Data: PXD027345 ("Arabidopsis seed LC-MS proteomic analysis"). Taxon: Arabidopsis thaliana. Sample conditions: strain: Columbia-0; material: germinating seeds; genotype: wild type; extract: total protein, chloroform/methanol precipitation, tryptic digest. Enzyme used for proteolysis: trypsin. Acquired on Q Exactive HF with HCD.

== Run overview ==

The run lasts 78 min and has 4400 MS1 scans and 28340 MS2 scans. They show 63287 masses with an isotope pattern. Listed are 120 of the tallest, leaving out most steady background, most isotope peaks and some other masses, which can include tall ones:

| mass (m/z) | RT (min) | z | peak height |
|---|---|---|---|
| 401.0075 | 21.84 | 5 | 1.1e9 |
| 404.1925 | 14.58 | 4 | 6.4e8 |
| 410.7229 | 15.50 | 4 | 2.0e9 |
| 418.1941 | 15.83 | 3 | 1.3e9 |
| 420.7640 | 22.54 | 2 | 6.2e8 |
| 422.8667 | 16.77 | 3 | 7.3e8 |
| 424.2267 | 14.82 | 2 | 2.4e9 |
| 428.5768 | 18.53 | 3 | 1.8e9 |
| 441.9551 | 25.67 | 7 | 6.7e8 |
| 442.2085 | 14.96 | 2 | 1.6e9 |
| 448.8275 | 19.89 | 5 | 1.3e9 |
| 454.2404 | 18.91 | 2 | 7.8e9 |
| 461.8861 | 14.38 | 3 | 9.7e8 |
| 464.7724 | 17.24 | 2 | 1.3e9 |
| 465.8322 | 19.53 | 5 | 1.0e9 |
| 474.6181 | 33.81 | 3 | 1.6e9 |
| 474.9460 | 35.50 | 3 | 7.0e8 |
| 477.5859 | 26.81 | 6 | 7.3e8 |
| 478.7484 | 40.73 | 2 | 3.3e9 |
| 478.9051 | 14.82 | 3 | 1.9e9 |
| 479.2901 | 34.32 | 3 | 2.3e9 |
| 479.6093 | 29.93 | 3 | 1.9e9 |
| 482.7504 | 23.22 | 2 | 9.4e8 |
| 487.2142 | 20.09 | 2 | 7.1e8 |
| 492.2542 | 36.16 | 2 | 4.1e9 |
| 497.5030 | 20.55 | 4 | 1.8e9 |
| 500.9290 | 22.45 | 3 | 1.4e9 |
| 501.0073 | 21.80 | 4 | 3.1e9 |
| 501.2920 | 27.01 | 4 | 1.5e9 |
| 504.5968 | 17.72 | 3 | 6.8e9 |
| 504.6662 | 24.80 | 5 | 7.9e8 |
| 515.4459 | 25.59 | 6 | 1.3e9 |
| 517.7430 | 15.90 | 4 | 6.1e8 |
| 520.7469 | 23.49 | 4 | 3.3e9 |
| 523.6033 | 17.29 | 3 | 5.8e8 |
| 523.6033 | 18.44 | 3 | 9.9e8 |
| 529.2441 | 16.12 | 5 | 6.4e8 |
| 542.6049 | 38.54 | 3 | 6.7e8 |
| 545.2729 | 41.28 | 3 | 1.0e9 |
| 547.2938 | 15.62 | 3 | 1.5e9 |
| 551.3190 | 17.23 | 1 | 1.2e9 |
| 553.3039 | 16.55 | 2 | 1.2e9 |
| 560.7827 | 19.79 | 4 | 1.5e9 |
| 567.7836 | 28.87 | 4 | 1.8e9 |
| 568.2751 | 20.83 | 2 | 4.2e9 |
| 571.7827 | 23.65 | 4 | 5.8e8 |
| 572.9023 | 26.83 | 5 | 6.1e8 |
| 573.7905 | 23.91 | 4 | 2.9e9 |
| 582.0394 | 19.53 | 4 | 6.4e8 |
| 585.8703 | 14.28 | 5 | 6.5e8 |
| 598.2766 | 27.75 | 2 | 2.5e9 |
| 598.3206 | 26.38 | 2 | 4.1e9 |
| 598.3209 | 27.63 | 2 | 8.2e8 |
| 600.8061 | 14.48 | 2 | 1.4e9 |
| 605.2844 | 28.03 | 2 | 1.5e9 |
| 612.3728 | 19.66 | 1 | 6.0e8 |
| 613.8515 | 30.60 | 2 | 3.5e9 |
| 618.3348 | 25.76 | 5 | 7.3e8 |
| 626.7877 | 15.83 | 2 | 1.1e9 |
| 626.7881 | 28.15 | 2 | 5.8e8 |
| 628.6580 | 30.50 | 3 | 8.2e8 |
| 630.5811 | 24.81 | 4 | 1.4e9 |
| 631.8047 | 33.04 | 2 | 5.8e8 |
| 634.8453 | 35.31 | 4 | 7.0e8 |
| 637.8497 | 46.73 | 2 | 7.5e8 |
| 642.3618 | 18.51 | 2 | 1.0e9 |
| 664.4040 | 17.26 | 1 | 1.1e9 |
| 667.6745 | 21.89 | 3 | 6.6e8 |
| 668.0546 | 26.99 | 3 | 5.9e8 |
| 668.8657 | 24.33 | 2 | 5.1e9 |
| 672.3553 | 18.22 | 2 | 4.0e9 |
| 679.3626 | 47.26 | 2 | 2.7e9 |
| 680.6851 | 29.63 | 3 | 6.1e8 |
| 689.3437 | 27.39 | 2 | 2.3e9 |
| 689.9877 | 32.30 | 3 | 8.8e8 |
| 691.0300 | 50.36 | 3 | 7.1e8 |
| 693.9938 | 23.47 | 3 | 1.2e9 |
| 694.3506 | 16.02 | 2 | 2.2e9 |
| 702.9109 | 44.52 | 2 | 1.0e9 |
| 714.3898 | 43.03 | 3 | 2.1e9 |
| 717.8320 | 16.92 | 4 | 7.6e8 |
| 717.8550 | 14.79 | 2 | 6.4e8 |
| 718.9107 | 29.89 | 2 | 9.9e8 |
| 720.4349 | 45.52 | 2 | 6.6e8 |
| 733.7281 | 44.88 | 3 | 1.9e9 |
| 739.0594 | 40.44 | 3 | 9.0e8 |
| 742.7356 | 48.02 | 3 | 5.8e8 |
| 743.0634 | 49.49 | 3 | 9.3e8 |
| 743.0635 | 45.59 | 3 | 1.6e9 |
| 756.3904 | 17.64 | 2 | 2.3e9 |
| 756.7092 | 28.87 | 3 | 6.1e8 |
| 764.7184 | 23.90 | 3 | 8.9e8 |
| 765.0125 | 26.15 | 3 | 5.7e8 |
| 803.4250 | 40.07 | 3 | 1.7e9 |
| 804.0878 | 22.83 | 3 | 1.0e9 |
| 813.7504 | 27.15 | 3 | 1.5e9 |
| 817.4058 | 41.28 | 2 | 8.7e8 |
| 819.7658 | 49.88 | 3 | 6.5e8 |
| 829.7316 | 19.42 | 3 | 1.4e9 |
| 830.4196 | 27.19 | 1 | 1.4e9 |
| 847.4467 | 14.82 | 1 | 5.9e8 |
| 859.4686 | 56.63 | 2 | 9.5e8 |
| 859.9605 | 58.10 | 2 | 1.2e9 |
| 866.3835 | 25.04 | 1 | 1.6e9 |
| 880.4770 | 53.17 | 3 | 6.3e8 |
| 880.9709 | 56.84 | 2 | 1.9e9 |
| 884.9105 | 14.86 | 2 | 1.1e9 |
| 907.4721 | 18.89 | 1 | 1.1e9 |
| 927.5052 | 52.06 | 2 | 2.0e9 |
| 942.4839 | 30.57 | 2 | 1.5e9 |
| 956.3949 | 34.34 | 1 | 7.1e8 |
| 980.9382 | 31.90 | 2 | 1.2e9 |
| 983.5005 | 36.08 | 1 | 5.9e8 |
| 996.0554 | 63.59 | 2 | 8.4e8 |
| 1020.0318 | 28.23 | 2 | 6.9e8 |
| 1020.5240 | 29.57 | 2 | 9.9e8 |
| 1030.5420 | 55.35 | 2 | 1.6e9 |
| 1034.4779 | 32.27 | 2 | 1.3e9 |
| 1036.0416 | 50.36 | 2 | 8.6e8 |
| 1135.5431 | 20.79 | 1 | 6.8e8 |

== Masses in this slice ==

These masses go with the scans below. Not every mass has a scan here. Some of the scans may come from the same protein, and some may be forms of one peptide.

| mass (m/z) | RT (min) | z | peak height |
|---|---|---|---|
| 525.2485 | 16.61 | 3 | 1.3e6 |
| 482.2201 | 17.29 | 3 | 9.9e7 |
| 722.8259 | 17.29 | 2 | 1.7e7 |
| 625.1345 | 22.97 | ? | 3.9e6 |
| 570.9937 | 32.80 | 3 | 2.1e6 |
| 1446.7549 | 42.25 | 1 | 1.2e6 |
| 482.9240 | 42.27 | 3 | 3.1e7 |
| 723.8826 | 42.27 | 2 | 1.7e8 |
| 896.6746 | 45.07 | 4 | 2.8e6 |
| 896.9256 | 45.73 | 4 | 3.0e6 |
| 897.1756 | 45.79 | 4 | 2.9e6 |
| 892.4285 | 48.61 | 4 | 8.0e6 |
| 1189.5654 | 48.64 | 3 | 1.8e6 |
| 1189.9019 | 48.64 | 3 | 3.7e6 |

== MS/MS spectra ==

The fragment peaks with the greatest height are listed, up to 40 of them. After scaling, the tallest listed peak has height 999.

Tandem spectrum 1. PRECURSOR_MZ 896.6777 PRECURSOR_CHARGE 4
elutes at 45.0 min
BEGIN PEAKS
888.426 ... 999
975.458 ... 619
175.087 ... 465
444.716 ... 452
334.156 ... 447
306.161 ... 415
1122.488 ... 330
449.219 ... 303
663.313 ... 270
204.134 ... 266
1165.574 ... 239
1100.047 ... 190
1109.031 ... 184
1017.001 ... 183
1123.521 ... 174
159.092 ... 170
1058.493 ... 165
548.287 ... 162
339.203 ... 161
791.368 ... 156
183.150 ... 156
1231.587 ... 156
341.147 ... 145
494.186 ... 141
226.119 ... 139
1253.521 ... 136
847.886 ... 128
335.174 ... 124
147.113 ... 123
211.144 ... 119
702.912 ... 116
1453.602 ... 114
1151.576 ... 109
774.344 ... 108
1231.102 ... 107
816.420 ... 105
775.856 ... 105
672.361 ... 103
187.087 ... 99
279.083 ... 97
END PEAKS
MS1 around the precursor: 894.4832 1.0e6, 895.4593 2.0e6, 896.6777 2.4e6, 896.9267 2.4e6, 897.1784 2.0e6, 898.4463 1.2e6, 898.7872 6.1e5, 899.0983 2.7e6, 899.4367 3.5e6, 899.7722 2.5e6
Annotation: 147.113 -> y1 +K, 204.134 -> y2 +G, 335.174 -> y3 +M, 449.219 -> y4 +N, 548.287 -> y5 +V, 663.313 -> y6 +D, 791.368 -> y7 +Q, 888.426 -> y8 +P, 444.716 -> y8++, 975.458 -> y9 +S, 1122.488 -> y10 +M[+15.9949], 775.856 -> y14++, 1151.576 -> y22++, 334.156 -> b2 +FW, 494.186 -> b3 +C[+57.0215], 1453.602 -> b11, 847.886 -> b13++ +KL, 1109.031 -> b19++, 1165.574 -> b20++ +L, 1231.102 -> b21++ +M, 774.344 -> y7-NH3, 1058.493 -> y10-CH4SO, 306.161 -> a2, 183.150 -> int(LP-CO), 211.144 -> int(LP), 226.119 -> int(PQ), 279.083 -> int(MM[+15.9949]), 339.203 -> int(PLGA), 341.147 -> int(PQD), 159.092 -> W immonium
ID: FWC[+57.0215]TWQTDRGDKLPLGAPSLMM[+15.9949]SPQDVNMGK with an M+1 precursor
Confidence: firm
Other candidates: nothing close
Source protein: Oil body-associated protein 2A (OBAP2A, Q941A4)

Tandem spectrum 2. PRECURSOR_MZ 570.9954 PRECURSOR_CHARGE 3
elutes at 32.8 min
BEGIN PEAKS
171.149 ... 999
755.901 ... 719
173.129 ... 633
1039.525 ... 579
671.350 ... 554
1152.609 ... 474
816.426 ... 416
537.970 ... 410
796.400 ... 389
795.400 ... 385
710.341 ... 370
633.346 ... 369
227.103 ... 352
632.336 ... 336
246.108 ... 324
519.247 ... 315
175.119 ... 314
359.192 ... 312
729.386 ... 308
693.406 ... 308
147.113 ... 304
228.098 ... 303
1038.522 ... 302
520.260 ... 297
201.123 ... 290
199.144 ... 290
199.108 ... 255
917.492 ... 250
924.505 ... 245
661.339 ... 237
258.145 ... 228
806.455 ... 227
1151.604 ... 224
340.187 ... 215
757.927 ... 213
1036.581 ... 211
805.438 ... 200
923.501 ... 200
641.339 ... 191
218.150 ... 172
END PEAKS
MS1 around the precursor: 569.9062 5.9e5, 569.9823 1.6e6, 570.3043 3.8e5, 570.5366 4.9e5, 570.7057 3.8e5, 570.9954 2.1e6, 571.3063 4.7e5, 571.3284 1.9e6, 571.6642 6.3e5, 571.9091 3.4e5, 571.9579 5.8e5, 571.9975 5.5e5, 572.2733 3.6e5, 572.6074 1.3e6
Annotation: 147.113 -> y1 +K, 218.150 -> y2 +A, 917.492 -> y8, 693.406 -> y12++, 757.927 -> y13++ +E, 806.455 -> y14++ +P, 537.970 -> y14+++, 201.123 -> y2-NH3
ID: VPELVAK[+57.0215]TELENIAK
Confidence: speculative
Other candidates: nothing close
Source protein: Oil body-associated protein 2A (OBAP2A, Q941A4), if the peptide is right

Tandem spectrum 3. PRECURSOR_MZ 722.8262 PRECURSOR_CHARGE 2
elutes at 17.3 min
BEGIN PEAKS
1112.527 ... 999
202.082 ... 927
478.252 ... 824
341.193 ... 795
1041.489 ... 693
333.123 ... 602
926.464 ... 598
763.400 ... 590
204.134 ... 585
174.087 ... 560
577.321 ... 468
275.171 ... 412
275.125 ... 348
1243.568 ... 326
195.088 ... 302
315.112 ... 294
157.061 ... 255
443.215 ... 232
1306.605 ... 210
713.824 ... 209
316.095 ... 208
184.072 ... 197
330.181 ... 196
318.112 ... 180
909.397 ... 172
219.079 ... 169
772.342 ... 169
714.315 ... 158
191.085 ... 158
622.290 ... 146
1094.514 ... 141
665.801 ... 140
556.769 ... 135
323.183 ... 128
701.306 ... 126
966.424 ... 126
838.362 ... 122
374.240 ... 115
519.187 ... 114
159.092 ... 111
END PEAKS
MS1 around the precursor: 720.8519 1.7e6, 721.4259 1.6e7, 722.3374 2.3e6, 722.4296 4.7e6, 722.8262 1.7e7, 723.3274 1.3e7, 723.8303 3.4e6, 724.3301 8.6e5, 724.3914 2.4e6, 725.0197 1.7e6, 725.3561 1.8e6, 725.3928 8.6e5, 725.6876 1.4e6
Annotation: 204.134 -> y2 +GK, 341.193 -> y3 +H, 478.252 -> y4 +H, 577.321 -> y5 +V, 763.400 -> y6 +W, 926.464 -> y7 +Y, 1041.489 -> y8 +D, 1112.527 -> y9 +A, 556.769 -> y9++, 1243.568 -> y10 +M, 622.290 -> y10++, 665.801 -> y11++ +S, 202.082 -> b2 +NS, 333.123 -> b3 +M, 519.187 -> b5 +AD, 323.183 -> y3-H2O, 1094.514 -> y9-H2O, 184.072 -> b2-H2O, 315.112 -> b3-H2O, 316.095 -> b3-NH3, 174.087 -> a2, 713.824 -> precursor-H2O++, 714.315 -> precursor-NH3++, 191.085 -> int(SM-CO), 195.088 -> int(HG), 219.079 -> int(SM), 275.125 -> int(HH), 318.112 -> int(MAD), 159.092 -> W immonium
ID: NSMADYWVHHGK
Confidence: firm
Other candidates: nothing close
Source protein: Oil body-associated protein 2A (OBAP2A, Q941A4)

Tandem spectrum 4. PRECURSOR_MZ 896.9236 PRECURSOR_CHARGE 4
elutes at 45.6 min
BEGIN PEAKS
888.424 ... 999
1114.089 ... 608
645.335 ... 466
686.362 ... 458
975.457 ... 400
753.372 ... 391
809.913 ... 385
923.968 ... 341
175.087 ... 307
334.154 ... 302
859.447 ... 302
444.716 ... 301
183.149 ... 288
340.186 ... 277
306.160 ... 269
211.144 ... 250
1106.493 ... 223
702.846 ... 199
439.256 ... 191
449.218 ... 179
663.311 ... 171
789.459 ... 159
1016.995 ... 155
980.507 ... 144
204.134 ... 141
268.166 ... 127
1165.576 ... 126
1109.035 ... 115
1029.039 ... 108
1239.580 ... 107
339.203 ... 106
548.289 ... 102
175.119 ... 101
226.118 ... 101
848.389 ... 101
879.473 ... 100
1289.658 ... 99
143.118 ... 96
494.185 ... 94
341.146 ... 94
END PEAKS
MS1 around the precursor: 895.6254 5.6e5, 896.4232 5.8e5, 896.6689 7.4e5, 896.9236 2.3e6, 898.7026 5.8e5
Annotation: 204.134 -> y2 +GK, 449.218 -> y4 +NM, 548.289 -> y5 +V, 663.311 -> y6 +D, 888.424 -> y8 +PQ, 444.716 -> y8++, 975.457 -> y9 +S, 1106.493 -> y10 +M, 334.154 -> b2 +FW, 494.185 -> b3 +C[+57.0215], 1016.995 -> b17++, 1109.035 -> b19++ +PS, 1165.576 -> b20++ +L, 306.160 -> a2, 226.118 -> int(GAP), 268.166 -> int(PLG), 339.203 -> int(PLGA), 341.146 -> int(PQD)
ID: FWC[+57.0215]TWQTDRGDKLPLGAPSLM[+15.9949]MSPQDVNMGK with an M+2 precursor
Confidence: good
Other candidates: nothing close
Source protein: Oil body-associated protein 2A (OBAP2A, Q941A4)

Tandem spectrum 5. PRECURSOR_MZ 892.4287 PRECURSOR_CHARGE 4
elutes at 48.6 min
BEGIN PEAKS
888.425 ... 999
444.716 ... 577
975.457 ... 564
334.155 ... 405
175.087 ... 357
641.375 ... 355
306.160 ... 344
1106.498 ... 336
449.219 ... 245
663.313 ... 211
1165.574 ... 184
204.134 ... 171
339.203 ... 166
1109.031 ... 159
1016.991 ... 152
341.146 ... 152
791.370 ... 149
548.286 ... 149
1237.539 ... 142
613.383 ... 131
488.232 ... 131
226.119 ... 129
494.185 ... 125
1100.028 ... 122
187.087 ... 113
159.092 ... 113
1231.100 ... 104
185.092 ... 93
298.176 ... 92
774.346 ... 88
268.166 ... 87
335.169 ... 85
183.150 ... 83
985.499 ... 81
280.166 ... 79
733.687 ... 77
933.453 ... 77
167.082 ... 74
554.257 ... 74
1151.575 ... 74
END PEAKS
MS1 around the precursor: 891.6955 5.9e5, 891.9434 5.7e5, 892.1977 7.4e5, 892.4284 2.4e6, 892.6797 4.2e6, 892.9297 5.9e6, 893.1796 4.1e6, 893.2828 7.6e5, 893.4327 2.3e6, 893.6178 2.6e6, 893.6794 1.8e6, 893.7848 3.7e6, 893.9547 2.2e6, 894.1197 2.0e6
Annotation: 204.134 -> y2 +GK, 449.219 -> y4 +NM, 548.286 -> y5 +V, 663.313 -> y6 +D, 791.370 -> y7 +Q, 888.425 -> y8 +P, 444.716 -> y8++, 975.457 -> y9 +S, 488.232 -> y9++, 1106.498 -> y10 +M, 1237.539 -> y11 +M, 334.155 -> b2 +FW, 494.185 -> b3 +C[+57.0215], 1016.991 -> b17++, 1109.031 -> b19++ +PS, 1165.574 -> b20++ +L, 1231.100 -> b21++ +M, 774.346 -> y7-NH3, 1100.028 -> b19-H2O++, 306.160 -> a2, 167.082 -> int(PS-H2O), 185.092 -> int(PS), 226.119 -> int(PQ), 268.166 -> int(PLG), 280.166 -> int(PSL-H2O), 298.176 -> int(PSL), 339.203 -> int(PLGA), 341.146 -> int(PQD), 554.257 -> int(PQDVN), 159.092 -> W immonium
ID: FWC[+57.0215]TWQTDRGDKLPLGAPSLMMSPQDVNMGK
Confidence: good
Other candidates: nothing close
Source protein: Oil body-associated protein 2A (OBAP2A, Q941A4)

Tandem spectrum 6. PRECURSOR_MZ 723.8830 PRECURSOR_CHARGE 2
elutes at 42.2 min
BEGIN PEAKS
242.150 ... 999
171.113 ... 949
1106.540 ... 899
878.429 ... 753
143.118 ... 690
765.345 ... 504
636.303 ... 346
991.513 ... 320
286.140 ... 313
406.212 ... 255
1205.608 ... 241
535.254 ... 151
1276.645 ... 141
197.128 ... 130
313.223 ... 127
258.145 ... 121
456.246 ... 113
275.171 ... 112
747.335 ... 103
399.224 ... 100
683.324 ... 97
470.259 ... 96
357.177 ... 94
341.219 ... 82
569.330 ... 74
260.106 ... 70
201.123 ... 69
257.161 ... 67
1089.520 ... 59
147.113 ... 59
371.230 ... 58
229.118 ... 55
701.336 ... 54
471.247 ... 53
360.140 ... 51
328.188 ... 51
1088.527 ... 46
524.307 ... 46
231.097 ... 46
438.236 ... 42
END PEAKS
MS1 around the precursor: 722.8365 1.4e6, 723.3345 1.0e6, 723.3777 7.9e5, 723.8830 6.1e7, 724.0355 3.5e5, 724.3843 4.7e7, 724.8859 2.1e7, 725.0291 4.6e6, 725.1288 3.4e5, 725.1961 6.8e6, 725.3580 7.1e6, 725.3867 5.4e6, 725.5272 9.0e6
Annotation: 147.113 -> y1 +K, 275.171 -> y2 +Q, 406.212 -> y3 +M, 535.254 -> y4 +E, 636.303 -> y5 +T, 765.345 -> y6 +E, 878.429 -> y7 +I, 991.513 -> y8 +I, 1106.540 -> y9 +D, 1205.608 -> y10 +V, 1276.645 -> y11 +A, 171.113 -> b2 +GL, 242.150 -> b3 +A, 341.219 -> b4 +V, 456.246 -> b5 +D, 569.330 -> b6 +I, 257.161 -> y2-H2O, 258.145 -> y2-NH3, 747.335 -> y6-H2O, 1088.527 -> y9-H2O, 1089.520 -> y9-NH3, 438.236 -> b5-H2O, 143.118 -> a2, 313.223 -> a4, 201.123 -> int(DI-CO), 229.118 -> int(DI), 231.097 -> int(ET), 260.106 -> int(MQ), 286.140 -> int(AVD), 328.188 -> int(VDI), 360.140 -> int(ETE), 399.224 -> int(LAVD), 471.247 -> int(DIIE)
ID: GLAVDIIETEMQK
Confidence: firm
Other candidates: nothing close
Source protein: Oil body-associated protein 2A (OBAP2A, Q941A4)

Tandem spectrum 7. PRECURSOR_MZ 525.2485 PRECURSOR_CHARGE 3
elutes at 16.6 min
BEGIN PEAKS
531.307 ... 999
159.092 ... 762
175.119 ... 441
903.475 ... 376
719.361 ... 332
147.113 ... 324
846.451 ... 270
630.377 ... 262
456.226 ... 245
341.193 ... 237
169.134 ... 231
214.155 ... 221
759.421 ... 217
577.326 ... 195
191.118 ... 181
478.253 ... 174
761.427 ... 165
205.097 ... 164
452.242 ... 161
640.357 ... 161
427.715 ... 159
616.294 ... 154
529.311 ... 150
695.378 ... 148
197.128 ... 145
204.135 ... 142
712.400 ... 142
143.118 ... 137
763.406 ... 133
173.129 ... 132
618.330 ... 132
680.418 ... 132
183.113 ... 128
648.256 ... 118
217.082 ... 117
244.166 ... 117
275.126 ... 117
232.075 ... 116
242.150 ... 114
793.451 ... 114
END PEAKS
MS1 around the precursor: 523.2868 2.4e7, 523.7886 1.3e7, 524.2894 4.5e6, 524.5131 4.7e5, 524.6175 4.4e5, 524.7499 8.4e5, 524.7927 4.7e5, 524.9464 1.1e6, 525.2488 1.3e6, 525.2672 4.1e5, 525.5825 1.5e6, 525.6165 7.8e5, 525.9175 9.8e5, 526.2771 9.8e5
Against scan 3, this peptide measures about 129.09 Da heavier. Recurring here: scan 3's y2, y3, y4, y5 and y6. Moved by the same mass: scan 3's b5 to 648.256 (b6 here).
Annotation: 147.113 -> y1 +K, 204.135 -> y2 +G, 341.193 -> y3 +H, 478.253 -> y4 +H, 577.326 -> y5 +V, 763.406 -> y6 +W, 648.256 -> b6, 159.092 -> W immonium
ID: KN[+0.9840]SMADYWVHHGK
Confidence: good
Other candidates: nothing close
Source protein: Oil body-associated protein 2A (OBAP2A, Q941A4)

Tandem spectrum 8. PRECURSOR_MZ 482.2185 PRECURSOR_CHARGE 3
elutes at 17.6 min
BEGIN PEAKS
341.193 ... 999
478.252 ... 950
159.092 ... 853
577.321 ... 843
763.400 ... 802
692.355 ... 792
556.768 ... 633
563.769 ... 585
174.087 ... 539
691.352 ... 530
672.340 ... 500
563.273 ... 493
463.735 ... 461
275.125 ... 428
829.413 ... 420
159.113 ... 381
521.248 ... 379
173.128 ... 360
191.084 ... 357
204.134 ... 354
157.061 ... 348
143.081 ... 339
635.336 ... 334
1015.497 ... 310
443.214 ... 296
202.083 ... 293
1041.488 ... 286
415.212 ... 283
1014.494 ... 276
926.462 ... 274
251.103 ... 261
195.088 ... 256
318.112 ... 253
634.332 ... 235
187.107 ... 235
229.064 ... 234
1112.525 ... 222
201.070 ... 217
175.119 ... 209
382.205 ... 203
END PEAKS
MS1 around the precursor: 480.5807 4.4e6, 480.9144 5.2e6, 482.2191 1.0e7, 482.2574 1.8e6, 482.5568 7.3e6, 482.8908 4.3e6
Same neutral mass as scan 3, in a different charge state and at about the same time. Shared peaks include scan 3's y3, y4, y5, y6, y7, y8, y9 and y9++.
Annotation: 204.134 -> y2 +GK, 341.193 -> y3 +H, 478.252 -> y4 +H, 577.321 -> y5 +V, 763.400 -> y6 +W, 382.205 -> y6++, 926.462 -> y7 +Y, 463.735 -> y7++, 1041.488 -> y8 +D, 521.248 -> y8++, 1112.525 -> y9 +A, 556.768 -> y9++, 202.083 -> b2 +NS, 187.107 -> y2-NH3, 174.087 -> a2, 195.088 -> int(HG), 275.125 -> int(HH), 318.112 -> int(MAD), 159.092 -> W immonium
ID: NSMADYWVHHGK
Confidence: firm
Other candidates: nothing close
Source protein: Oil body-associated protein 2A (OBAP2A, Q941A4)

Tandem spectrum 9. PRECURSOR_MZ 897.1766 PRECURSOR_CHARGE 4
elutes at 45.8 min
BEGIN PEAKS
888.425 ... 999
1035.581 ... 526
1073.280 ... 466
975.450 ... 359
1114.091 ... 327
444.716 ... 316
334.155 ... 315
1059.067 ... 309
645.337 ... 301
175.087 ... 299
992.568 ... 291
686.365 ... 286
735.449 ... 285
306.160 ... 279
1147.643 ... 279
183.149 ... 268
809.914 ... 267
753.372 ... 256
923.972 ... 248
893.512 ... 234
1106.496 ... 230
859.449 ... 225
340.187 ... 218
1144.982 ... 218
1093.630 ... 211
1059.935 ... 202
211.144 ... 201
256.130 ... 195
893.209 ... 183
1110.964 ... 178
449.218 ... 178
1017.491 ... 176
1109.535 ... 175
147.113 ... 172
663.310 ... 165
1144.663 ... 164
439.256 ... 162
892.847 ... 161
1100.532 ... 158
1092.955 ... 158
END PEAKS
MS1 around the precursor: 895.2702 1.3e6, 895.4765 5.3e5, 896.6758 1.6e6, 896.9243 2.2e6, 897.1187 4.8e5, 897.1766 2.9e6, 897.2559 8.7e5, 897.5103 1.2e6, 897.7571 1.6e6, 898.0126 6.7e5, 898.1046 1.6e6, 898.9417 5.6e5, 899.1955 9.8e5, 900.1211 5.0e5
Annotation: 147.113 -> y1 +K, 449.218 -> y4 +NMG, 663.310 -> y6 +DV, 888.425 -> y8 +PQ, 444.716 -> y8++, 975.450 -> y9 +S, 1106.496 -> y10 +M, 334.155 -> b2 +FW, 306.160 -> a2, 256.130 -> int(APS)
ID: FWC[+57.0215]TWQTDRGDKLPLGAPSLM[+15.9949]MSPQDVNMGK with an M+3 precursor
Confidence: tentative
Other candidates: FWC[+57.0215]TWQ[+0.9840]TDRGDKLPLGAPSLM[+15.9949]MSPQDVNMGK with an M+2 precursor [speculative]
Source protein: Oil body-associated protein 2A (OBAP2A, Q941A4), if the peptide is right

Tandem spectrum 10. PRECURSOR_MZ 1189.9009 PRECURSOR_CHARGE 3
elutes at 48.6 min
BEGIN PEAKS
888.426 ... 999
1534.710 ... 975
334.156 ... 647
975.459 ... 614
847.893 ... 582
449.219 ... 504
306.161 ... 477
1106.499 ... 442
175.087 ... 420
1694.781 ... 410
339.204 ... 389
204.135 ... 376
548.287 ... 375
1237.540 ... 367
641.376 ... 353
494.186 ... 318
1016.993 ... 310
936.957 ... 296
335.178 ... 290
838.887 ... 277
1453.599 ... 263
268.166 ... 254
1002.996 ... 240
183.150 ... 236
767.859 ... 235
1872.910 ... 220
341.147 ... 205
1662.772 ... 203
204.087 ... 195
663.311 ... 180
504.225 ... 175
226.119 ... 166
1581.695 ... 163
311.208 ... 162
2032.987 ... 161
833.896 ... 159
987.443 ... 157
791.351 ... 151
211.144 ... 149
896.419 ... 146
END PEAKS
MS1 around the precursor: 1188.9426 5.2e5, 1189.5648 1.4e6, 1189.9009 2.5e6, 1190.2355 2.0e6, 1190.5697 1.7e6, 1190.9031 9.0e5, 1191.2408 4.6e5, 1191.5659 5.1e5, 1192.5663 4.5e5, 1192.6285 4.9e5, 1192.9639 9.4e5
Annotation: 204.135 -> y2 +GK, 335.178 -> y3 +M, 449.219 -> y4 +N, 548.287 -> y5 +V, 663.311 -> y6 +D, 888.426 -> y8 +PQ, 975.459 -> y9 +S, 1106.499 -> y10 +M, 1237.540 -> y11 +M, 1534.710 -> y14 +PSL, 767.859 -> y14++, 1662.772 -> y16 +GA, 1872.910 -> y18 +PL, 936.957 -> y18++, 334.156 -> b2 +FW, 494.186 -> b3 +C[+57.0215], 1453.599 -> b11, 1581.695 -> b12 +K, 791.351 -> b12++, 1694.781 -> b13 +L, 847.893 -> b13++, 896.419 -> b14++ +P, 2032.987 -> b17 +LGA, 1016.993 -> b17++, 838.887 -> b13-H2O++, 306.161 -> a2, 183.150 -> int(LP-CO), 211.144 -> int(LP), 226.119 -> int(PQ), 268.166 -> int(PLG), 339.204 -> int(PLGA), 341.147 -> int(PQD)
ID: FWC[+57.0215]TWQTDRGDKLPLGAPSLMMSPQDVNMGK with an M+1 precursor
Confidence: firm
Other candidates: nothing close
Source protein: Oil body-associated protein 2A (OBAP2A, Q941A4)

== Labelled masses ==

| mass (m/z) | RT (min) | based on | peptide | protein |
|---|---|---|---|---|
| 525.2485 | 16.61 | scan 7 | KN[+0.9840]SMADYWVHHGK | OBAP2A |
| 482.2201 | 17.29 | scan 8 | NSMADYWVHHGK | OBAP2A |
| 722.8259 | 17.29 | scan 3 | NSMADYWVHHGK | OBAP2A |
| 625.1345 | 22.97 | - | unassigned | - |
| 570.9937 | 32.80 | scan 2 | VPELVAK[+57.0215]TELENIAK (only a guess) | OBAP2A, if the peptide is right |
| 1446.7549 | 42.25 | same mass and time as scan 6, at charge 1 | GLAVDIIETEMQK | OBAP2A |
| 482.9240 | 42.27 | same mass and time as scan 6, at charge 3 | GLAVDIIETEMQK | OBAP2A |
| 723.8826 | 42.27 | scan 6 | GLAVDIIETEMQK | OBAP2A |
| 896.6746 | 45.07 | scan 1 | FWC[+57.0215]TWQTDRGDKLPLGAPSLMM[+15.9949]SPQDVNMGK with an M+1 precursor | OBAP2A |
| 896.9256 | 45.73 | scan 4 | FWC[+57.0215]TWQTDRGDKLPLGAPSLM[+15.9949]MSPQDVNMGK with an M+2 precursor | OBAP2A |
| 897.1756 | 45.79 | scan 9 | FWC[+57.0215]TWQTDRGDKLPLGAPSLM[+15.9949]MSPQDVNMGK with an M+3 precursor (only a guess) | OBAP2A, if the peptide is right |
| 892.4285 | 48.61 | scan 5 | FWC[+57.0215]TWQTDRGDKLPLGAPSLMMSPQDVNMGK | OBAP2A |
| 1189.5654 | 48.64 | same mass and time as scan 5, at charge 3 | FWC[+57.0215]TWQTDRGDKLPLGAPSLMMSPQDVNMGK | OBAP2A |
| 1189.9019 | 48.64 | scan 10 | FWC[+57.0215]TWQTDRGDKLPLGAPSLMMSPQDVNMGK with an M+1 precursor | OBAP2A |

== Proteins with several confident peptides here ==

- Scans 1, 3, 4, 5, 6, 7, 8 and 10: 4 peptides of Oil body-associated protein 2A (OBAP2A, Q941A4). These scans cover residues 154-184 and 217-242 of its 247 residues. Scans 2 and 9 may belong here too.